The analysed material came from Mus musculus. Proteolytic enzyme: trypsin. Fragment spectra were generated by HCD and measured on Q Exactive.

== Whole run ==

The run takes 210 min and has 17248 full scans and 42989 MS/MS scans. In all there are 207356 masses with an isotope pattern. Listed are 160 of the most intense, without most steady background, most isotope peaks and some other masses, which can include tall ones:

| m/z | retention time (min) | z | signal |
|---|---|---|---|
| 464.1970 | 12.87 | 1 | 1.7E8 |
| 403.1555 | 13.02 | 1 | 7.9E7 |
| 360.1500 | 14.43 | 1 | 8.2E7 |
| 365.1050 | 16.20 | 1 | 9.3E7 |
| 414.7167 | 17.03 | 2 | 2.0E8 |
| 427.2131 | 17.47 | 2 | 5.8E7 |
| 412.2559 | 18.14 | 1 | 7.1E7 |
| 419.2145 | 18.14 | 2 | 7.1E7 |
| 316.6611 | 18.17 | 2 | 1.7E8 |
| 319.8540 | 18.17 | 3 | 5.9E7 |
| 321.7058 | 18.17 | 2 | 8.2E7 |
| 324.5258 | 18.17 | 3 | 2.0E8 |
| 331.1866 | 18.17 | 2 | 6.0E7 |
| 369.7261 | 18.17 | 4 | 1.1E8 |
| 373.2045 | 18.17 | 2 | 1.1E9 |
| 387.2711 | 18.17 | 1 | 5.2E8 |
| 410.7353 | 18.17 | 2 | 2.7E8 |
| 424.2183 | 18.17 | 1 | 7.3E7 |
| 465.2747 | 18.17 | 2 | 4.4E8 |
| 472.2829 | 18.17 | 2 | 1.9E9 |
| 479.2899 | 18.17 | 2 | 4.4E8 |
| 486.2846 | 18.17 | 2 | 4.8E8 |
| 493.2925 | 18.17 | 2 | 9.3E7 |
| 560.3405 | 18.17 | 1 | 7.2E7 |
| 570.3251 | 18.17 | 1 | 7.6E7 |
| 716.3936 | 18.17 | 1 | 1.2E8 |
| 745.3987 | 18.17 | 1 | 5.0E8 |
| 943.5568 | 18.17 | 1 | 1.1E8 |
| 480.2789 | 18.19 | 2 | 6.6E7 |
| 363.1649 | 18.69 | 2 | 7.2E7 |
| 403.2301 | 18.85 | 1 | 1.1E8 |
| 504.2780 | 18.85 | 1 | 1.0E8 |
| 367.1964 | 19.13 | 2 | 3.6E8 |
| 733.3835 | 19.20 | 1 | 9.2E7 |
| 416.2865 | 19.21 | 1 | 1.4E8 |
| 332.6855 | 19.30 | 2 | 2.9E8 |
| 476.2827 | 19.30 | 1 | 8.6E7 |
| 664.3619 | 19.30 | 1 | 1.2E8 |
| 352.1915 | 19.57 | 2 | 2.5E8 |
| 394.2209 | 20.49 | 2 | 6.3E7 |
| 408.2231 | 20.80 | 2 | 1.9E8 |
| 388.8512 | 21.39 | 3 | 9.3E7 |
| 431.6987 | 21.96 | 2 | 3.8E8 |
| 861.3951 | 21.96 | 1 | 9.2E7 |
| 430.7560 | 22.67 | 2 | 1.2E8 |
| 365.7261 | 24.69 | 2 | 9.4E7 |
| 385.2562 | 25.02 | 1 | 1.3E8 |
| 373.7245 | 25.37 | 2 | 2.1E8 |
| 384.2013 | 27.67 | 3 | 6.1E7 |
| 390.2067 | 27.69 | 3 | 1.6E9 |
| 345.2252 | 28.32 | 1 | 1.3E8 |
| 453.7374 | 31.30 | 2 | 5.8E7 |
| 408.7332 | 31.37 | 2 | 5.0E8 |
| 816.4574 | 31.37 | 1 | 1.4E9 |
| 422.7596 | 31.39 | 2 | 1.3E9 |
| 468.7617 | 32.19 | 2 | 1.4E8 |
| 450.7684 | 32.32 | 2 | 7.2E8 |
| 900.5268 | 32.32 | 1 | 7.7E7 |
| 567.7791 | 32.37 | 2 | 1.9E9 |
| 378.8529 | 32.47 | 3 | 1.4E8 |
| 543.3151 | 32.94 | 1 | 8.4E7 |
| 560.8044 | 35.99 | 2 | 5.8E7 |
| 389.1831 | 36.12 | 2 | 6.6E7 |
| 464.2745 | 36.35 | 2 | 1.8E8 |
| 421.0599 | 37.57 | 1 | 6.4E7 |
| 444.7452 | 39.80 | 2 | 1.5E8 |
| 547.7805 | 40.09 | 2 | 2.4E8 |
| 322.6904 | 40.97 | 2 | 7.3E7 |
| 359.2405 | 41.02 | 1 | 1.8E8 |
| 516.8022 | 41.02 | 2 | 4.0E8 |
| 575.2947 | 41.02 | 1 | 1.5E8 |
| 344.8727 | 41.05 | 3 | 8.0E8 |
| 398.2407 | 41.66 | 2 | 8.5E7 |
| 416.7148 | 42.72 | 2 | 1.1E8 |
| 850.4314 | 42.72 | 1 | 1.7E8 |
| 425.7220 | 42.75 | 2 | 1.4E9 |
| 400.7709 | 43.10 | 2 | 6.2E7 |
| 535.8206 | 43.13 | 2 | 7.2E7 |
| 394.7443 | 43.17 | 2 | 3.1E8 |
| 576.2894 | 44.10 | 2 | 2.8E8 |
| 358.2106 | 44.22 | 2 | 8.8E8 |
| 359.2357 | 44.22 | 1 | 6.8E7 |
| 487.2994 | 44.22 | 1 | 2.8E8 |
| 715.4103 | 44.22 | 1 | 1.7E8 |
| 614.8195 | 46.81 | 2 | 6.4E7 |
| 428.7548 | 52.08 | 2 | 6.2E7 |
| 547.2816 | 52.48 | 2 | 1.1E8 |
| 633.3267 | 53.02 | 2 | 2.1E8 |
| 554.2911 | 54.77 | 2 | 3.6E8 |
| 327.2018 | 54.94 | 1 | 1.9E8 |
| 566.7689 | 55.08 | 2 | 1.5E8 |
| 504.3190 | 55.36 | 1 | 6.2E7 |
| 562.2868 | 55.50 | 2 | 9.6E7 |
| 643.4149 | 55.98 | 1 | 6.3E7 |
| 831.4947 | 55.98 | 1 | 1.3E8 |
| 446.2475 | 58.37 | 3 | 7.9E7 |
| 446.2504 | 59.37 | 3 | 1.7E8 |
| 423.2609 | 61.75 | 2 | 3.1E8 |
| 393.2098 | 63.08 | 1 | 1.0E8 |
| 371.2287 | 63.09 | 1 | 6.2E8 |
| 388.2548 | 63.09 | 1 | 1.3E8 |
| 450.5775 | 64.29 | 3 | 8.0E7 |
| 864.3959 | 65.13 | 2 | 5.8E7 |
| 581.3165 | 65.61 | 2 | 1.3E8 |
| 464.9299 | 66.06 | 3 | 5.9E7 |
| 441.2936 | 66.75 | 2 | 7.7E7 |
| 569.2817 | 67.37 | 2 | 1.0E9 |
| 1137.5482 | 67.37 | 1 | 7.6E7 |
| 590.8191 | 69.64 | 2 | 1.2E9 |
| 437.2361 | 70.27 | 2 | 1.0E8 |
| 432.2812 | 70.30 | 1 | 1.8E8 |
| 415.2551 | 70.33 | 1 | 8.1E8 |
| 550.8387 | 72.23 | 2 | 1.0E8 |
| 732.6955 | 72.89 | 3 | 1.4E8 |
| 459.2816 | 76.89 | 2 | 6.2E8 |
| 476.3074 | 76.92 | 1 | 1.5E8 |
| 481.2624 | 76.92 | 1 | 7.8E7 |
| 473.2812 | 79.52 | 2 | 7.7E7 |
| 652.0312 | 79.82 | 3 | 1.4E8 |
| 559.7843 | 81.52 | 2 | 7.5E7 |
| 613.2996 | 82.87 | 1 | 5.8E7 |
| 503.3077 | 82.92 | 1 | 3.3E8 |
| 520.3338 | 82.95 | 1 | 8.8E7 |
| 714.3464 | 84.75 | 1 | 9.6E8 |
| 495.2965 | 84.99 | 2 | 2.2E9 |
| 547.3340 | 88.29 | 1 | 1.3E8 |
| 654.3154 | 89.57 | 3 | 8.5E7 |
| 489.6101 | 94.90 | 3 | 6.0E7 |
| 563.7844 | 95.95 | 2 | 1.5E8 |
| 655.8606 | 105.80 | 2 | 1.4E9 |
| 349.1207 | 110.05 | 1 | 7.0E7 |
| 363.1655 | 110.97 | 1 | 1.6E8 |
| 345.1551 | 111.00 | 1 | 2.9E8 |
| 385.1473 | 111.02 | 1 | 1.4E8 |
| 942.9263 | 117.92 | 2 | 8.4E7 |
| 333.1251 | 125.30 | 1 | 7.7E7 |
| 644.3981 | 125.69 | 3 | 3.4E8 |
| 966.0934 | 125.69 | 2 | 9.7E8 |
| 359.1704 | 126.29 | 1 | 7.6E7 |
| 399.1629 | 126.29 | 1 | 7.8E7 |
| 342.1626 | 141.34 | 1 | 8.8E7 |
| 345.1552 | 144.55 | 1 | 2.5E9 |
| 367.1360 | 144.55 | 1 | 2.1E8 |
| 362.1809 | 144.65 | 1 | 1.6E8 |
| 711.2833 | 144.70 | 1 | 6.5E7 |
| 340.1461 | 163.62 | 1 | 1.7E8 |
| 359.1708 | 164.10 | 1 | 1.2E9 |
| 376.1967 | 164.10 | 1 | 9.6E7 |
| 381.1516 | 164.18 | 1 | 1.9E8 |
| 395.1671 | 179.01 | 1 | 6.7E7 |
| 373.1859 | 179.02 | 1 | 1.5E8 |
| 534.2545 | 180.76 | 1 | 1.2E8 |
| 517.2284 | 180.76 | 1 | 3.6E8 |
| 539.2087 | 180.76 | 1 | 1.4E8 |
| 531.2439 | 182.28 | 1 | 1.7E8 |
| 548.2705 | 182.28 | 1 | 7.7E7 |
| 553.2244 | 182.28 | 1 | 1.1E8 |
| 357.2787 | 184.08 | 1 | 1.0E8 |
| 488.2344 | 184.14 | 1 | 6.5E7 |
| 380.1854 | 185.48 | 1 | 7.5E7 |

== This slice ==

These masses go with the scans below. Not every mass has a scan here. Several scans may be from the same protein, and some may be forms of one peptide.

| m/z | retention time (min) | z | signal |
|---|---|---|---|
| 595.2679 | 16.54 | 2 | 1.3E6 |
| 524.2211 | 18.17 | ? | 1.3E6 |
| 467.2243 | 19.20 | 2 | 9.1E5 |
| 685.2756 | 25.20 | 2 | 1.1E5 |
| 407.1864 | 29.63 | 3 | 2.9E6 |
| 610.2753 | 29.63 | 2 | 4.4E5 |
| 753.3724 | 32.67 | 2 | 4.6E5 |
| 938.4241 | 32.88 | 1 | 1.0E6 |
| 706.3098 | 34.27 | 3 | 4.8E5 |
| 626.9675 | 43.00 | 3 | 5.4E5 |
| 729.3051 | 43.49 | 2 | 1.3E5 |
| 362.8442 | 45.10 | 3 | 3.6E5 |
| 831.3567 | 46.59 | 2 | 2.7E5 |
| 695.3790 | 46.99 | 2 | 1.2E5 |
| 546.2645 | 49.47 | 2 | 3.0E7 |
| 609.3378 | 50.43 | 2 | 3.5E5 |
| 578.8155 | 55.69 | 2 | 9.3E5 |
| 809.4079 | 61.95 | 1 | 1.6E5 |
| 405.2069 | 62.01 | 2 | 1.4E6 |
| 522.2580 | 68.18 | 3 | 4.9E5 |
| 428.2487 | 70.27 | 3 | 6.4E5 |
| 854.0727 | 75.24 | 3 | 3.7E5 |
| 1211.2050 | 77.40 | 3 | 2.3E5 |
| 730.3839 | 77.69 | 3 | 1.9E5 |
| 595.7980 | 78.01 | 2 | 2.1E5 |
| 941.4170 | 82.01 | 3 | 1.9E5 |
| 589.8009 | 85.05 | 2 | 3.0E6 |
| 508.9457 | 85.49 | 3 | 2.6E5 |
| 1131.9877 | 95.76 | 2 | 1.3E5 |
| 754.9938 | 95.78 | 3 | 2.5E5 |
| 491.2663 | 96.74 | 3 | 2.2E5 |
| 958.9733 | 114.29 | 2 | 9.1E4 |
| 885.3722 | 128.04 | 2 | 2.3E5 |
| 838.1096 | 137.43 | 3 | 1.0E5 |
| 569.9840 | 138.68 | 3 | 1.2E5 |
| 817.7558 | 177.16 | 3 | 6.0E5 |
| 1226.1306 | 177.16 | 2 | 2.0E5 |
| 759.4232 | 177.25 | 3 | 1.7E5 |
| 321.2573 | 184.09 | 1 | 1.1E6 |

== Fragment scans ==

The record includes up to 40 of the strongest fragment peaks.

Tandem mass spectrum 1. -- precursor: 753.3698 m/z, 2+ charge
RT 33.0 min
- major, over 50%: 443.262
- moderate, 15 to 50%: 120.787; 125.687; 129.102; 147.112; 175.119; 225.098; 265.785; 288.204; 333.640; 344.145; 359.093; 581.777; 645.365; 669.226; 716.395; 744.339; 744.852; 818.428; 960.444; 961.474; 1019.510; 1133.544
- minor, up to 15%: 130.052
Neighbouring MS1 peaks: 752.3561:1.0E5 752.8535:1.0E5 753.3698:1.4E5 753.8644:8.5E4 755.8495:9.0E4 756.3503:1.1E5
Candidates, best first: {"KEDNSNSQVSELR": 0.85}
Peak assignments:
175.12 y1
288.20 y2
818.43 y7
1019.51 y9
1133.54 y10
744.85 prec-NH3++

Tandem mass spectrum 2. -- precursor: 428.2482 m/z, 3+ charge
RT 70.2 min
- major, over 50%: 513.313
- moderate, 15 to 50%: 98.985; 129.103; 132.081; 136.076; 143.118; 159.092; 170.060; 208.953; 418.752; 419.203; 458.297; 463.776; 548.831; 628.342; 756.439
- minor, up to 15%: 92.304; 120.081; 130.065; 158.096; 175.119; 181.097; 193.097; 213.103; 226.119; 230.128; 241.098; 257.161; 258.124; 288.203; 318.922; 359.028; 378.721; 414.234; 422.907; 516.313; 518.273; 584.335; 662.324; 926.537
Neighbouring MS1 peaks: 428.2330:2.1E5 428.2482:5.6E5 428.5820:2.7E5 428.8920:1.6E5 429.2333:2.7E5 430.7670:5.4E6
Candidates, best first: {"WAVGIKDPQIR": 0.99}
Peak assignments:
175.12 y1
288.20 y2
513.31 y4
257.16 y4++
628.34 y5
756.44 y6
378.72 y6++
926.54 y8
463.78 y8++
548.83 y10++
258.12 b2
230.13 a2
414.23 int. GIKD
159.09 imm(W)

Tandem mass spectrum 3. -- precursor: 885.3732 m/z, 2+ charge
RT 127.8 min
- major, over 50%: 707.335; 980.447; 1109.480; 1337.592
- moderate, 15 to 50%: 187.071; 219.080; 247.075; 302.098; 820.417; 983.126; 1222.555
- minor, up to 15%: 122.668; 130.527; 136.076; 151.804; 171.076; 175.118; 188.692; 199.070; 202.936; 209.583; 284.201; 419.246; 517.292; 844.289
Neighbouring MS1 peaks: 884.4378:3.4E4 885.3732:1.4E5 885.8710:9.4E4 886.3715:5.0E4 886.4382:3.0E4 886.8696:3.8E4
Candidates, best first: {"DMGEDLEC[Carbamidomethyl]LC[Carbamidomethyl]QIMR": 0.99}
Peak assignments:
175.12 y1
419.25 y3
707.34 y5
820.42 y6
980.45 y7
1109.48 y8
1222.56 y9
1337.59 y10
247.08 b2
219.08 a2
187.07 int. GE
302.10 int. GED

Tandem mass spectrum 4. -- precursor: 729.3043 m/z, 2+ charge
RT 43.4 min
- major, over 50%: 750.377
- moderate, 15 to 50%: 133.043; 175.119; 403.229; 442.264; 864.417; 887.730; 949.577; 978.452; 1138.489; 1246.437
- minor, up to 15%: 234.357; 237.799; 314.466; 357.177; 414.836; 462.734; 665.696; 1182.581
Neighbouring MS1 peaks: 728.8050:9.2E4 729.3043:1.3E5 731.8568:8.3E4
Candidates, best first: {"SAC[Carbamidomethyl]C[Carbamidomethyl]NNPSYIDR as its M+1 isotope": 0.99}
Peak assignments:
175.12 y1
403.23 y3
750.38 y6
864.42 y7
978.45 y8
1138.49 y9
133.04 imm(C(cam))

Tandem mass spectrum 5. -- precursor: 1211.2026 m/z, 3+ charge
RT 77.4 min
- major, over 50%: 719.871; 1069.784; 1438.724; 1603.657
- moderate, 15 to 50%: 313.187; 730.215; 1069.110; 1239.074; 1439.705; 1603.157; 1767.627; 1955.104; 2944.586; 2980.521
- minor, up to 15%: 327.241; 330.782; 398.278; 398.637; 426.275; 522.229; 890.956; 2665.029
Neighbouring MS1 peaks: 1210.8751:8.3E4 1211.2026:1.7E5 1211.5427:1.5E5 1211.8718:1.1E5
Candidates, best first: {"LAGLAPGDDDDDPDEEPEPEDPRAPSSQSAPSPEK as its M+1 isotope": 0.60}
Peak assignments:
1438.72 y14
719.87 y14++
1603.16 y30++
426.28 b5
398.28 a5
313.19 int. AGLA
1603.66 y30++ 13C

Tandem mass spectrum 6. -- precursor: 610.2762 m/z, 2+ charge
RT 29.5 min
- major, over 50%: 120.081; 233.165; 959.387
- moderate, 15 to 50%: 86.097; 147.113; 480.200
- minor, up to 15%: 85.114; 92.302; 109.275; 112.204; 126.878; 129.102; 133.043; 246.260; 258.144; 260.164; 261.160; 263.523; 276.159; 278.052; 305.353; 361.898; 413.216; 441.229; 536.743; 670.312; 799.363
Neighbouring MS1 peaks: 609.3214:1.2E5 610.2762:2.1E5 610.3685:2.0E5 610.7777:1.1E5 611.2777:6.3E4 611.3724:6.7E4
Candidates, best first: {"FIC[Carbamidomethyl]EQEHEK": 0.99}
Peak assignments:
147.11 y1
276.16 y2
413.22 y3
670.31 y5
799.36 y6
959.39 y7
480.20 y7++
536.74 y8++
261.16 b2
129.10 y1-H2O
258.14 y2-H2O
233.17 a2
86.10 imm(L/I)
120.08 imm(F)
133.04 imm(C(cam))

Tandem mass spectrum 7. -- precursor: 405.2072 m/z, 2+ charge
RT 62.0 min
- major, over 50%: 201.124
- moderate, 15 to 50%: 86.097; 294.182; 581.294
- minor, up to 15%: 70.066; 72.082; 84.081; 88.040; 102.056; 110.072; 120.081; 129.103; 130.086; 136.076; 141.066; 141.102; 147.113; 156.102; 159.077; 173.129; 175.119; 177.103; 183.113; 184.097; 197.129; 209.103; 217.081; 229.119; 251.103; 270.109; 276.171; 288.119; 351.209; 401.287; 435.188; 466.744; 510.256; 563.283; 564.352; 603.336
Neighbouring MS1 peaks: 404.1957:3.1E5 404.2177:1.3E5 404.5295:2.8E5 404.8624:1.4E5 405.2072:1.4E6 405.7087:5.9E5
Candidates, best first: {"DIASEFK": 0.98}
Peak assignments:
147.11 y1
294.18 y2
510.26 y4
581.29 y5
229.12 b2
129.10 y1-H2O
130.09 y1-NH3
276.17 y2-H2O
563.28 y5-H2O
88.04 a1
201.12 a2
141.07 int. AS-H2O
159.08 int. AS
217.08 int. SE
270.11 int. ASE-H2O
288.12 int. ASE
435.19 int. ASEF
84.08 imm(K-NH3)
86.10 imm(L/I)
102.06 imm(E)
120.08 imm(F)

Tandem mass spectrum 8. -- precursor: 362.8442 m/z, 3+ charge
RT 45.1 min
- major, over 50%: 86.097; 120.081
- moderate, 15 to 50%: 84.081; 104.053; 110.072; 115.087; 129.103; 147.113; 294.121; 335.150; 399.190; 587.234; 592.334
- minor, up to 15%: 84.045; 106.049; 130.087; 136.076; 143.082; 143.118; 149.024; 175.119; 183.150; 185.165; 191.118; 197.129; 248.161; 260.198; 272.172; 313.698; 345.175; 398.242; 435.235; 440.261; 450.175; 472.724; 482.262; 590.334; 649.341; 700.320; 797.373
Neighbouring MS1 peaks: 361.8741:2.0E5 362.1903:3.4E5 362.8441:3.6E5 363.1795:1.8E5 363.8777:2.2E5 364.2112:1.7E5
Candidates, best first: {"AAFPLHDC[Carbamidomethyl]R": 0.99}
Peak assignments:
175.12 y1
335.15 y2
450.18 y3
587.23 y4
294.12 y4++
700.32 y5
797.37 y6
399.19 y6++
472.72 y7++
143.08 b2
115.09 a2
86.10 imm(L/I)
110.07 imm(H)
120.08 imm(F)

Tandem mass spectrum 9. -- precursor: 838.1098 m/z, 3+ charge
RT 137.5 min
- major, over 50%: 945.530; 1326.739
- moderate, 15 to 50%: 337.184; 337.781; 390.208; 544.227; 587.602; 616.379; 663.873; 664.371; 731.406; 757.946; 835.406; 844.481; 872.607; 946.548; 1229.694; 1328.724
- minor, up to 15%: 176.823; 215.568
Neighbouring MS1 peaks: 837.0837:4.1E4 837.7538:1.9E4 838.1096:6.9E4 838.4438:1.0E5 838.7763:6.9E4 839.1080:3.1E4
Candidates, best first: {"QTLVSDNIEWPNGITLDLLSQR": 0.90}
Peak assignments:
390.21 y3
616.38 y5
731.41 y6
844.48 y7
945.53 y8
1229.69 y11
1326.74 y12
663.87 y12++
664.37 y12++ 13C

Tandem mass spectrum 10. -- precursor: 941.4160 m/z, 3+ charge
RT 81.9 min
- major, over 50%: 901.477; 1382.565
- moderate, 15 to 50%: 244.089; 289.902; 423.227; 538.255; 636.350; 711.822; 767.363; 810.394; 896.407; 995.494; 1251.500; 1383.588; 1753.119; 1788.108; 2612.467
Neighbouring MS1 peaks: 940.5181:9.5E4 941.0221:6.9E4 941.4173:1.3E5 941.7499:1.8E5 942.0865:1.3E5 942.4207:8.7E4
Candidates, best first: {"LPHSVTC[Carbamidomethyl]SLC[Carbamidomethyl]GEVDQNEETQDFEK": 0.90}
Peak assignments:
423.23 y3
538.26 y4
767.36 y6
896.41 y7

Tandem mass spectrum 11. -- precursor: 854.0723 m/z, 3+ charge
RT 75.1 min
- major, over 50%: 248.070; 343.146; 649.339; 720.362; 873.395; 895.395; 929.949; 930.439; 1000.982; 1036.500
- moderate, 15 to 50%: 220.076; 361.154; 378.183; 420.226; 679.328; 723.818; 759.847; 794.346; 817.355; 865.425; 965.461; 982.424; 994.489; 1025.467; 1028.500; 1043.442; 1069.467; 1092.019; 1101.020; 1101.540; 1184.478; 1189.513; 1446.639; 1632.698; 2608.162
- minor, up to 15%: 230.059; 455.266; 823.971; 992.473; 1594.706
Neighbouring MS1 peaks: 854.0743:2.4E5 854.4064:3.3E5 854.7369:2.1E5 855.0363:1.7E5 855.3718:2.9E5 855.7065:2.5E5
Candidates, best first: {"C[Carbamidomethyl]SLQAAAILDANDSHQTDTSSQVK": 0.90}
Peak assignments:
649.34 y6
865.43 y8
1446.64 y13
723.82 y13++
1632.70 y15
873.40 y16++
929.95 y17++
965.46 y18++
1000.98 y19++
1036.50 y20++
248.07 b2
361.15 b3
992.47 y19-NH3++
1092.02 y21-NH3++
230.06 b2-H2O
343.15 b3-H2O
220.08 a2

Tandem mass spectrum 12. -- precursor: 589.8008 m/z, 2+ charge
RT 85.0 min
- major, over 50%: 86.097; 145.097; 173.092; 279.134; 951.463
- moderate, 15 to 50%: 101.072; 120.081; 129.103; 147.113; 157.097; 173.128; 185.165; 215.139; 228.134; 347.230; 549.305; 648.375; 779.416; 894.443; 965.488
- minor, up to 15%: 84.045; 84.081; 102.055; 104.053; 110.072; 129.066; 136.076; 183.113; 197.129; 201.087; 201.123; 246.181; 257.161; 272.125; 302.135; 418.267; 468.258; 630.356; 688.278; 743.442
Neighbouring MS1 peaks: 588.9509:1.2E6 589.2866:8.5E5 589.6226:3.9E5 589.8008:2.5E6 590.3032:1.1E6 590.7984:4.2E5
Candidates, best first: {"AGVGDMVMATVK": 0.99}
Peak assignments:
147.11 y1
246.18 y2
347.23 y3
418.27 y4
549.31 y5
648.38 y6
779.42 y7
894.44 y8
951.46 y9
129.07 b2
228.13 b3
129.10 y1-H2O
101.07 a2
272.13 int. VGD
84.08 imm(K-NH3)
104.05 imm(M)

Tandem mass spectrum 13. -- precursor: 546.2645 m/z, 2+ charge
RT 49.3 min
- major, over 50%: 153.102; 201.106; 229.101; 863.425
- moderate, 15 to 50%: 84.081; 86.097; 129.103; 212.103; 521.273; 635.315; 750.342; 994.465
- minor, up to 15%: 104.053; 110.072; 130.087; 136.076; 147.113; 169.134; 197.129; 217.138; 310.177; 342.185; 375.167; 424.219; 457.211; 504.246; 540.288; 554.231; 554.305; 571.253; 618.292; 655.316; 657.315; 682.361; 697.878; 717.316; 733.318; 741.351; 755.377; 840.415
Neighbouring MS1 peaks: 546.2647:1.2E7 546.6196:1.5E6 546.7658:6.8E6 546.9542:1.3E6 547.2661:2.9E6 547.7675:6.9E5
Candidates, best first: unassigned

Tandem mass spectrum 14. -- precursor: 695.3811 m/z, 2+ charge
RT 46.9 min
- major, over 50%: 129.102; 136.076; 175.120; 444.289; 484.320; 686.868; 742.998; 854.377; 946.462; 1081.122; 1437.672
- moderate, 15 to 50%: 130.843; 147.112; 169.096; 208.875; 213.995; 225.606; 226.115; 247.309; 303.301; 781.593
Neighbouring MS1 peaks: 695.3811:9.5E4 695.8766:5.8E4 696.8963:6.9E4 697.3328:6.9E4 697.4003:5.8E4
Candidates, best first: unidentified

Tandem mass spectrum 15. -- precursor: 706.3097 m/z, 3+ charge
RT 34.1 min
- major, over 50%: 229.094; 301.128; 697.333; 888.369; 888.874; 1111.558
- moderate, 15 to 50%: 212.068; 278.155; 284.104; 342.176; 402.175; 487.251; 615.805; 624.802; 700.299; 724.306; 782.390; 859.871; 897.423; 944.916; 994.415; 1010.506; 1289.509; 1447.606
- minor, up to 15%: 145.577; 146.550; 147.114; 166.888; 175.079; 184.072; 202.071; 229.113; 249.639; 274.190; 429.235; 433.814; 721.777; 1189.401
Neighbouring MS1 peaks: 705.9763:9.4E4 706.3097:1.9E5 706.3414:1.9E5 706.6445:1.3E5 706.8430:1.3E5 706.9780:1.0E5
Candidates, best first: {"NNLGAEAPHQN[Deamidated]GEC[Carbamidomethyl]HPNEK": 0.85}
Peak assignments:
147.11 y1
487.25 y4
1447.61 y12
724.31 y12++
859.87 y15++
888.37 y16++
944.92 y17++
229.09 b2
342.18 b3
212.07 b2-NH3
700.30 prec-H2O+++
888.87 y16++ 13C

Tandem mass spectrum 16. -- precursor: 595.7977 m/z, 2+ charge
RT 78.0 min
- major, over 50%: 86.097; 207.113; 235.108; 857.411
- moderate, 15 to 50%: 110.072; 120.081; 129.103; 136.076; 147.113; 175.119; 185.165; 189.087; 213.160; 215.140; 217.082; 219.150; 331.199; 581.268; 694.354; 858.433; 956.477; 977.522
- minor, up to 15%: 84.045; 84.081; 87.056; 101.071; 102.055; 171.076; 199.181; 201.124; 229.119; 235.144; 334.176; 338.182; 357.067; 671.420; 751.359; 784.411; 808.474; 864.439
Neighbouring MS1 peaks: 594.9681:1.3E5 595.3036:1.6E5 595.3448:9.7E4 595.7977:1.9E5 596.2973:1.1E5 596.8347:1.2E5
Candidates, best first: {"SFVYINEYR": 0.99}
Peak assignments:
175.12 y1
338.18 y2
581.27 y4
694.35 y5
857.41 y6
956.48 y7
235.11 b2
334.18 b3
207.11 a2
84.05 imm(E-H2O)
86.10 imm(L/I)
87.06 imm(N)
102.06 imm(E)
120.08 imm(F)
136.08 imm(Y)

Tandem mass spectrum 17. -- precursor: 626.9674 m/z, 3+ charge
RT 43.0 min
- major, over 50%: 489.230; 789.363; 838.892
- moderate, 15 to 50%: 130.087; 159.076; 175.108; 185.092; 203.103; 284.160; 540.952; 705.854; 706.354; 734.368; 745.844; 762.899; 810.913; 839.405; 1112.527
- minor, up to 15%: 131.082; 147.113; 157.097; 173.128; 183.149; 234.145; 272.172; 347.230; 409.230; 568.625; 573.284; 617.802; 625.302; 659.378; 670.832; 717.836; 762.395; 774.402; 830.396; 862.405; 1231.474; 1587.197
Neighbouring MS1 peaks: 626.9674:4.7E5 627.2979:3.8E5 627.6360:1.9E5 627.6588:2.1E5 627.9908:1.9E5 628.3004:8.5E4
Candidates, best first: {"TTVSGPSHSYQGSQDLSK": 0.99}
Peak assignments:
147.11 y1
234.15 y2
347.23 y3
734.37 y7
1112.53 y10
625.30 y11++
745.84 y14++
789.36 y15++
838.89 y16++
203.10 b2
130.09 y1-NH3
573.28 y5-NH3
185.09 b2-H2O
284.16 b3-H2O
175.11 a2

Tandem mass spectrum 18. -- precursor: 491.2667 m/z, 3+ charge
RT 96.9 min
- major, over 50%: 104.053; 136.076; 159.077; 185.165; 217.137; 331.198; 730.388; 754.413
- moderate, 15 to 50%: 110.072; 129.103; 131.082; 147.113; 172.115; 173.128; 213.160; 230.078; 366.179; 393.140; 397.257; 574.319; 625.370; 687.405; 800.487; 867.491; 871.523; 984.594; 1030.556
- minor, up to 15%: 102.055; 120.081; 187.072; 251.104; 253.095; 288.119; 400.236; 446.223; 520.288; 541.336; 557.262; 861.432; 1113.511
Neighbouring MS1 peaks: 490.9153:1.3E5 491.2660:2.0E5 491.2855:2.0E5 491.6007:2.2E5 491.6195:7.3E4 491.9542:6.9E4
Candidates, best first: {"VLNDYLEDLHLK": 0.99}
Peak assignments:
147.11 y1
397.26 y3
625.37 y5
754.41 y6
867.49 y7
1030.56 y8
213.16 b2
129.10 y1-H2O
185.17 a2
366.18 int. DLH
393.14 int. NDY
102.06 imm(E)
110.07 imm(H)
136.08 imm(Y)

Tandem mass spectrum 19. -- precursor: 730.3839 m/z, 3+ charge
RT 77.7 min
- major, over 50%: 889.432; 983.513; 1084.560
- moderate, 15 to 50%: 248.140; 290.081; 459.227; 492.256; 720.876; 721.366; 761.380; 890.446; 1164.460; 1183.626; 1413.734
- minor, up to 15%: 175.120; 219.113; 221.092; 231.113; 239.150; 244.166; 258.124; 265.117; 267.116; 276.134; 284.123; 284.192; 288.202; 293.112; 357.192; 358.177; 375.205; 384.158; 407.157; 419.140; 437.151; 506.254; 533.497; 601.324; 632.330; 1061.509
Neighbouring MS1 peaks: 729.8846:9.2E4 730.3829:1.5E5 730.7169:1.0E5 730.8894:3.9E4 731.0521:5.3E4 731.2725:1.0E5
Candidates, best first: {"YENIQKPLNSIQENTELR": 0.90}
Peak assignments:
175.12 y1
288.20 y2
632.33 y5
761.38 y6
889.43 y7
1413.73 y12
293.11 b2
407.16 b3
265.12 a2

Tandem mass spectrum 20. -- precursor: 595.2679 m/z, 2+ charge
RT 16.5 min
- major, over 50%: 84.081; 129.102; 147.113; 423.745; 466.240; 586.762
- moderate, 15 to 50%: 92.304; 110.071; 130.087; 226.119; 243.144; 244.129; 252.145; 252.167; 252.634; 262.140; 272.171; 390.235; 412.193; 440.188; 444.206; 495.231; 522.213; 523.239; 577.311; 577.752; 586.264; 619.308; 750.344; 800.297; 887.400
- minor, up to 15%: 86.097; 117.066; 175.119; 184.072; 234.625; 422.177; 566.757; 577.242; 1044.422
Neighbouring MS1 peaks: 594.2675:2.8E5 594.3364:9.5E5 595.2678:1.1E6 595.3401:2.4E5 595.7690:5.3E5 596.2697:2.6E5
Candidates, best first: {"GSGTHMNDKDK": 0.99}
Peak assignments:
147.11 y1
262.14 y2
390.24 y3
619.31 y5
750.34 y6
887.40 y7
444.21 y7++
523.24 y9++
566.76 y10++
440.19 b5
800.30 b8
522.21 b10++
129.10 y1-H2O
130.09 y1-NH3
244.13 y2-H2O
184.07 b3-H2O
422.18 b5-H2O
117.07 a2
412.19 a5
586.26 prec-H2O++
84.08 imm(K-NH3)
110.07 imm(H)
586.76 prec-H2O++ 13C

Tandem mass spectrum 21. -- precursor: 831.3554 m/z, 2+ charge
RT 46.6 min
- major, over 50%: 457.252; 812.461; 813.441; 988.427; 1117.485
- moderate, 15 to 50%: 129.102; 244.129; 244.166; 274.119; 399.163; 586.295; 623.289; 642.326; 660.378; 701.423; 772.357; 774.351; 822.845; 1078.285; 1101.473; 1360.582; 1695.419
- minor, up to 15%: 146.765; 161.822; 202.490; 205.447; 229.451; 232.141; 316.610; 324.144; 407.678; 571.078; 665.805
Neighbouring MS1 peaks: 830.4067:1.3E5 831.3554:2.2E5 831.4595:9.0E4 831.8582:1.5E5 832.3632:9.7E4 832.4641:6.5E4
Candidates, best first: {"DWDKESEGEEPAGGR": 0.99}
Peak assignments:
232.14 y2
457.25 y5
586.30 y6
772.36 y8
988.43 y10
1117.49 y11
623.29 y12++
1360.58 y13
274.12 a2
822.85 prec-NH3++
244.13 int. DK

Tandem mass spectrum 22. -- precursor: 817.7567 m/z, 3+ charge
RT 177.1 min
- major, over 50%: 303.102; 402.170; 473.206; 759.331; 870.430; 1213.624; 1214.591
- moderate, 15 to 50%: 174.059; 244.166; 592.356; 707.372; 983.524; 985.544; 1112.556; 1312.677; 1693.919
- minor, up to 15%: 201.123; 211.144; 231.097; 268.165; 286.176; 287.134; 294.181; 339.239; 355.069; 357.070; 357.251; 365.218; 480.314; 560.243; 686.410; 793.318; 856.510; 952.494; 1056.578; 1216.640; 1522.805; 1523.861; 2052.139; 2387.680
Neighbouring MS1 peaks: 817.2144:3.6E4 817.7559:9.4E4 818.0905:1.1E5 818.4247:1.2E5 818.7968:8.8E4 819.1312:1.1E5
Candidates, best first: {"[Acetyl]-MEVASQALGPLVTELYDVQAFK": 0.99}
Peak assignments:
294.18 y2
365.22 y3
592.36 y5
707.37 y6
870.43 y7
983.52 y8
1112.56 y9
1213.62 y10
1312.68 y11
1522.81 y13
174.06 b1
303.10 b2
402.17 b3
473.21 b4
560.24 b5
759.33 b7
201.12 int. VT
211.14 int. PL
231.10 int. TE
268.17 int. LGP
287.13 int. ASQ

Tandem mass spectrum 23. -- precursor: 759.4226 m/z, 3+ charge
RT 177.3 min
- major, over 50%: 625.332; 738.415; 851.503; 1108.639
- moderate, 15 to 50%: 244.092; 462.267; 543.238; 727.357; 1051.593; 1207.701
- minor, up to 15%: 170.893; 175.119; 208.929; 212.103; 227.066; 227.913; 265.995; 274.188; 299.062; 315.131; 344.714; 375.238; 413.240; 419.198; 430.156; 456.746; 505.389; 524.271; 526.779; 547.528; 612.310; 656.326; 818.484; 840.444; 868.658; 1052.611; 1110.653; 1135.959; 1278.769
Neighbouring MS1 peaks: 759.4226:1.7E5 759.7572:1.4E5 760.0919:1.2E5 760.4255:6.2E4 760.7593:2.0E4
Candidates, best first: {"DQADLLALGTAVGSILLYSTVR": 0.99}
Peak assignments:
175.12 y1
274.19 y2
375.24 y3
462.27 y4
625.33 y5
738.42 y6
851.50 y7
1108.64 y10
1207.70 y11
244.09 b2
315.13 b3
430.16 b4
543.24 b5
656.33 b6
727.36 b7
840.44 b8
227.07 b2-NH3
413.24 int. ADLL

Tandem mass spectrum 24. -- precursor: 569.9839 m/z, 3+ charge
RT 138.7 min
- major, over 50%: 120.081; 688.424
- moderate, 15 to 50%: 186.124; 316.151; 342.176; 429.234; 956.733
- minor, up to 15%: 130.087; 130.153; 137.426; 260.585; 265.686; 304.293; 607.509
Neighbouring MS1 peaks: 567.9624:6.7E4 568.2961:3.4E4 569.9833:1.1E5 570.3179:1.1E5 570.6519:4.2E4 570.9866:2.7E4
Candidates, best first: {"C[Carbamidomethyl]ANLFEALVGTLKAAK as its M+2 isotope": 0.60}
Peak assignments:
265.69 y5++
688.42 y7
130.09 y1-NH3
120.08 imm(F)

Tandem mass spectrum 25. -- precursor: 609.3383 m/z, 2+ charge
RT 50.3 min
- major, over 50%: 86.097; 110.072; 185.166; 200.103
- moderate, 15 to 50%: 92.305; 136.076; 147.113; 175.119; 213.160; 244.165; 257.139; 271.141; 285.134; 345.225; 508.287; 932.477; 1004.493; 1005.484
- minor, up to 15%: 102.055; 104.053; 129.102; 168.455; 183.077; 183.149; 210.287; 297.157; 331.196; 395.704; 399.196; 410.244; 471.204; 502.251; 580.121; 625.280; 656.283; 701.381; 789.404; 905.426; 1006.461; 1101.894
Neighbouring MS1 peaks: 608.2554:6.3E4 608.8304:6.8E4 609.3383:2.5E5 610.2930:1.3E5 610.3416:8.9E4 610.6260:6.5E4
Candidates, best first: no confident match

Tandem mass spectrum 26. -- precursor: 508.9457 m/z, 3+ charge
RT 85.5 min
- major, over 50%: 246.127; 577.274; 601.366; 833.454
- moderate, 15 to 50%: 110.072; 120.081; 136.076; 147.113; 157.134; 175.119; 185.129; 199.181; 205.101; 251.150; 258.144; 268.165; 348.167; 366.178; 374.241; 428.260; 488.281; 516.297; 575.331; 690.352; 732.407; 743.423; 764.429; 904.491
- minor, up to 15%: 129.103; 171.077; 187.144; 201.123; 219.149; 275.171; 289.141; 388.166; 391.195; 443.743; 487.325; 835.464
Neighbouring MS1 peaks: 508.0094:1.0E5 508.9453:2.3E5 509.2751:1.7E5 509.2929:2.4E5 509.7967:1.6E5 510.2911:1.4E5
Candidates, best first: {"HLDPNLANYLVQK": 0.98}
Peak assignments:
147.11 y1
275.17 y2
374.24 y3
487.33 y4
764.43 y6
835.46 y7
251.15 b2
366.18 b3
577.27 b5
289.14 b5++
690.35 b6
129.10 y1-H2O
258.14 y2-NH3
348.17 b3-H2O
391.20 int. NYL
110.07 imm(H)
136.08 imm(Y)

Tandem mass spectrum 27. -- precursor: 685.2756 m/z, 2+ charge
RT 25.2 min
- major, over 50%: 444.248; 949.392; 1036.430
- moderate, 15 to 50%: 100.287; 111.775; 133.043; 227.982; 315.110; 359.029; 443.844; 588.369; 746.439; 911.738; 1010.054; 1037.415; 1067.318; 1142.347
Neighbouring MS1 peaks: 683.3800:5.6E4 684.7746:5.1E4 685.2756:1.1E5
Candidates, best first: {"ATC[Carbamidomethyl]SSEEC[Carbamidomethyl]PAEK as its M+1 isotope": 0.90}
Peak assignments:
444.25 y4
949.39 y8
1036.43 y9
315.11 b3-H2O
133.04 imm(C(cam))

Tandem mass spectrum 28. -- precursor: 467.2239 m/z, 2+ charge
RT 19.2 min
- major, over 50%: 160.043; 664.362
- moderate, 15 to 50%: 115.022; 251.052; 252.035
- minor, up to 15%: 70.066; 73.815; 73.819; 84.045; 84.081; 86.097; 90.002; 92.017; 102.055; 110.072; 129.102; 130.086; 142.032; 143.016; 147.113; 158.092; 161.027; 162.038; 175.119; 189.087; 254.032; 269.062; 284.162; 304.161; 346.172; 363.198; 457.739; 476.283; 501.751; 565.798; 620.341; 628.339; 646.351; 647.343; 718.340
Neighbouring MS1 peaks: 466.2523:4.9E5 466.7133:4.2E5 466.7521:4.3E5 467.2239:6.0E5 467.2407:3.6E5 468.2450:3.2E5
Candidates, best first: {"SQREEER": 0.25, "NTEERER": 0.20}
The evidence is split between these peptides.
Peak assignments (best match):
175.12 y1
304.16 y2
718.34 y5
158.09 y1-NH3
84.05 imm(E-H2O)
102.06 imm(E)

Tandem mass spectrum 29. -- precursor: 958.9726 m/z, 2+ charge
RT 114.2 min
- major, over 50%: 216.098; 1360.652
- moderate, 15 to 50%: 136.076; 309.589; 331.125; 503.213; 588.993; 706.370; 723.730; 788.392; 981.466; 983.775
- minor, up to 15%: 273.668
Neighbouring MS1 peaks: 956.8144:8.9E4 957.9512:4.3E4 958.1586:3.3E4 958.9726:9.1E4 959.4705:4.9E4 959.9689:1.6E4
Candidates, best first: {"NTDLLPNDFVVYTYDK": 0.90}
Peak assignments:
788.39 y6
1360.65 y11
216.10 b2
331.13 b3
136.08 imm(Y)

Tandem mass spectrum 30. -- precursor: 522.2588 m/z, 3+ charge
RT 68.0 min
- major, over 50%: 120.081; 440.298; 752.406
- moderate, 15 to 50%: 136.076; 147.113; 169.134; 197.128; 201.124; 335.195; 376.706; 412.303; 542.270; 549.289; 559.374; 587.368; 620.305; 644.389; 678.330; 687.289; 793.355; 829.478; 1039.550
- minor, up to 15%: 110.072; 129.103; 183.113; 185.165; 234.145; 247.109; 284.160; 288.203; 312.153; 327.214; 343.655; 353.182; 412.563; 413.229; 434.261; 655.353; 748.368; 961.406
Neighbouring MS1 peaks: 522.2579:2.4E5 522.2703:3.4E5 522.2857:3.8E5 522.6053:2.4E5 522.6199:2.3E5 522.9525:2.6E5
Candidates, best first: {"QYFHQLQEMNVK": 0.90}
Peak assignments:
147.11 y1
620.31 y5
748.37 y6
129.10 y1-H2O
687.29 b5-NH3
343.66 b5-H2O++
110.07 imm(H)
120.08 imm(F)
136.08 imm(Y)
Another precursor seems to contribute: RIGIFGQDEDVTSK/3 at m/z 522.27, with y2 234.15, b3 327.21, y3 335.20, y4 434.26, b4 440.30, y5 549.29, b5 587.37, b6 644.39, y6 678.33, y7 793.36

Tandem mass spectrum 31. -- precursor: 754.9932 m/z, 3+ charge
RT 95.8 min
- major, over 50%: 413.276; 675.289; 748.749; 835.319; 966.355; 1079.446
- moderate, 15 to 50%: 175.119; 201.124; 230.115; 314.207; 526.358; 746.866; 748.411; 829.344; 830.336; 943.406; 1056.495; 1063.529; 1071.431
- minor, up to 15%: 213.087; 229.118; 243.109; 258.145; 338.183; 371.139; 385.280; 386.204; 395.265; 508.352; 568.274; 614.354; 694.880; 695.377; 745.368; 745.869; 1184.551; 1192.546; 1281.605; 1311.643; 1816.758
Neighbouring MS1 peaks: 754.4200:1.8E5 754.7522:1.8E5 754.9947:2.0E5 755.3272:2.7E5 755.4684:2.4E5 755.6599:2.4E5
Candidates, best first: {"EVC[Carbamidomethyl]DPDIGGQILMC[Carbamidomethyl]PQC[Carbamidomethyl]DR": 0.90}
Peak assignments:
175.12 y1
675.29 y5
835.32 y6
966.36 y7
1079.45 y8
229.12 b2
829.34 b7
1071.43 b10
371.14 b3-H2O
201.12 a2
213.09 int. DP
243.11 int. GGQ
568.27 int. PDIGGQ

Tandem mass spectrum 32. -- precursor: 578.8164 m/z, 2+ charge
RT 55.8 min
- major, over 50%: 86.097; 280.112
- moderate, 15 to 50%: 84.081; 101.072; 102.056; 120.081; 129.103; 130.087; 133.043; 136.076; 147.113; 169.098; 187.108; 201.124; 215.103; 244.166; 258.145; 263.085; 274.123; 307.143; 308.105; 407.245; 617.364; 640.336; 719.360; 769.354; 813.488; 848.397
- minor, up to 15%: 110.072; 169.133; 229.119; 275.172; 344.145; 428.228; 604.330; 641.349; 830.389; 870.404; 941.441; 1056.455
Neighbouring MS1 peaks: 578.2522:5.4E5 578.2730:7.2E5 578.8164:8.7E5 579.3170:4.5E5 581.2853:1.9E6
Candidates, best first: {"LDDPVAVQTAK": 0.90}
Peak assignments:
147.11 y1
617.36 y6
813.49 y8
407.25 y8++
229.12 b2
344.15 b3
129.10 y1-H2O
130.09 y1-NH3
201.12 a2
84.08 imm(K-NH3)
86.10 imm(L/I)
101.07 imm(Q)

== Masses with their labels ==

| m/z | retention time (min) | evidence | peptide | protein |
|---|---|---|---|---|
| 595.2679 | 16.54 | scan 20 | GSGTHMNDKDK | Bsg |
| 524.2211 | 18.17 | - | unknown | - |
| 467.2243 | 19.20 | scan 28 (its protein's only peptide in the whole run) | SQREEER (only a guess) | Polr1a, if the peptide is right (rests on one peptide) |
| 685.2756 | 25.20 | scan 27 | ATC[Carbamidomethyl]SSEEC[Carbamidomethyl]PAEK as its M+1 isotope | Lrp8 |
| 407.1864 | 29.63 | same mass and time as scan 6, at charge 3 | FIC[Carbamidomethyl]EQEHEK | Hsph1 |
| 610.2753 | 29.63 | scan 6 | FIC[Carbamidomethyl]EQEHEK | Hsph1 |
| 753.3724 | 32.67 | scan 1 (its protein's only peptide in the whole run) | KEDNSNSQVSELR | Efcab14 (rests on one peptide) |
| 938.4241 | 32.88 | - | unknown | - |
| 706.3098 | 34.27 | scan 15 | NNLGAEAPHQN[Deamidated]GEC[Carbamidomethyl]HPNEK | Hsph1 |
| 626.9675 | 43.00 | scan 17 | TTVSGPSHSYQGSQDLSK | Dhrs13 |
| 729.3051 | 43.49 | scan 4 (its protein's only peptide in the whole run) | SAC[Carbamidomethyl]C[Carbamidomethyl]NNPSYIDR as its M+1 isotope | Trrap (rests on one peptide) |
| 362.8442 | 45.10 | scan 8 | AAFPLHDC[Carbamidomethyl]R | Ano6 |
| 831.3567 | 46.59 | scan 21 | DWDKESEGEEPAGGR | Rrp15 |
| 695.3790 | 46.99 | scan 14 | unknown | - |
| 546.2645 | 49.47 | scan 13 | unknown | - |
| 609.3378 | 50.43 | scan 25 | unknown | - |
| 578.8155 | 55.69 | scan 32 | LDDPVAVQTAK | Vrk2 |
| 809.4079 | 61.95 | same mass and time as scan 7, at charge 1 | DIASEFK | Atl3 |
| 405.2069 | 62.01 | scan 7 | DIASEFK | Atl3 |
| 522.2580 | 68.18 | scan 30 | QYFHQLQEMNVK | Lrpprc |
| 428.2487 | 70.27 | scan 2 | WAVGIKDPQIR | Kdm2a |
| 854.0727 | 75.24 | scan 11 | C[Carbamidomethyl]SLQAAAILDANDSHQTDTSSQVK | Srp68 |
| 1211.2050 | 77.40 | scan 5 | LAGLAPGDDDDDPDEEPEPEDPRAPSSQSAPSPEK as its M+1 isotope (uncertain) | Dhrs13, if the peptide is right |
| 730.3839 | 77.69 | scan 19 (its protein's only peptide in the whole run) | YENIQKPLNSIQENTELR | Kif11 (rests on one peptide) |
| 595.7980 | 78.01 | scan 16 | SFVYINEYR | Suv39h1 |
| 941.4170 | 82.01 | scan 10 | LPHSVTC[Carbamidomethyl]SLC[Carbamidomethyl]GEVDQNEETQDFEK | Kdm2a |
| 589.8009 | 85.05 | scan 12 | AGVGDMVMATVK | Rpl23 |
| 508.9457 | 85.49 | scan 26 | HLDPNLANYLVQK | Suv39h1 |
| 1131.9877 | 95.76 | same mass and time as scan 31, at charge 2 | EVC[Carbamidomethyl]DPDIGGQILMC[Carbamidomethyl]PQC[Carbamidomethyl]DR | Ano6 |
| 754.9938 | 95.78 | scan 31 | EVC[Carbamidomethyl]DPDIGGQILMC[Carbamidomethyl]PQC[Carbamidomethyl]DR | Ano6 |
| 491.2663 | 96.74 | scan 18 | VLNDYLEDLHLK | Iqgap3 |
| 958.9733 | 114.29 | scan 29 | NTDLLPNDFVVYTYDK | Adam9 |
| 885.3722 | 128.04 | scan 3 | DMGEDLEC[Carbamidomethyl]LC[Carbamidomethyl]QIMR | Eif4g2 |
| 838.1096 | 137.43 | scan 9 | QTLVSDNIEWPNGITLDLLSQR | Lrp8 |
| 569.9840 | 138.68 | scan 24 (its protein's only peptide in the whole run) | C[Carbamidomethyl]ANLFEALVGTLKAAK as its M+2 isotope (uncertain) | Abracl, if the peptide is right (rests on one peptide) |
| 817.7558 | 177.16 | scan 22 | [Acetyl]-MEVASQALGPLVTELYDVQAFK | Umps |
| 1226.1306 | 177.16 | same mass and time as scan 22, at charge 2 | [Acetyl]-MEVASQALGPLVTELYDVQAFK | Umps |
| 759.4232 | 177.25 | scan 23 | DQADLLALGTAVGSILLYSTVR | Wdr43 |
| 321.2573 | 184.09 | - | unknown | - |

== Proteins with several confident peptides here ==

- Scans 2 and 10: 2 peptides of Lysine-specific demethylase 2A (Kdm2a, P59997). These scans cover residues 614-637 and 1009-1019 of its 1161 residues.
- Scans 6 and 15: 2 peptides of Heat shock protein 105 kDa (Hsph1, Q61699). These scans cover residues 657-665 and 832-850 of its 858 residues.
- Scans 8 and 31: 2 peptides of Anoctamin-6 (Ano6, Q6P9J9). These scans cover residues 244-252 and 336-354 of its 911 residues.
- Scans 9 and 27: 2 peptides of Low-density lipoprotein receptor-related protein 8 (Lrp8, Q924X6). These scans cover residues 114-125 and 609-630 of its 996 residues.
- Scans 16 and 26: 2 peptides of Histone-lysine N-methyltransferase SUV39H1 (Suv39h1, O54864). These scans cover residues 109-121 and 159-167 of its 412 residues.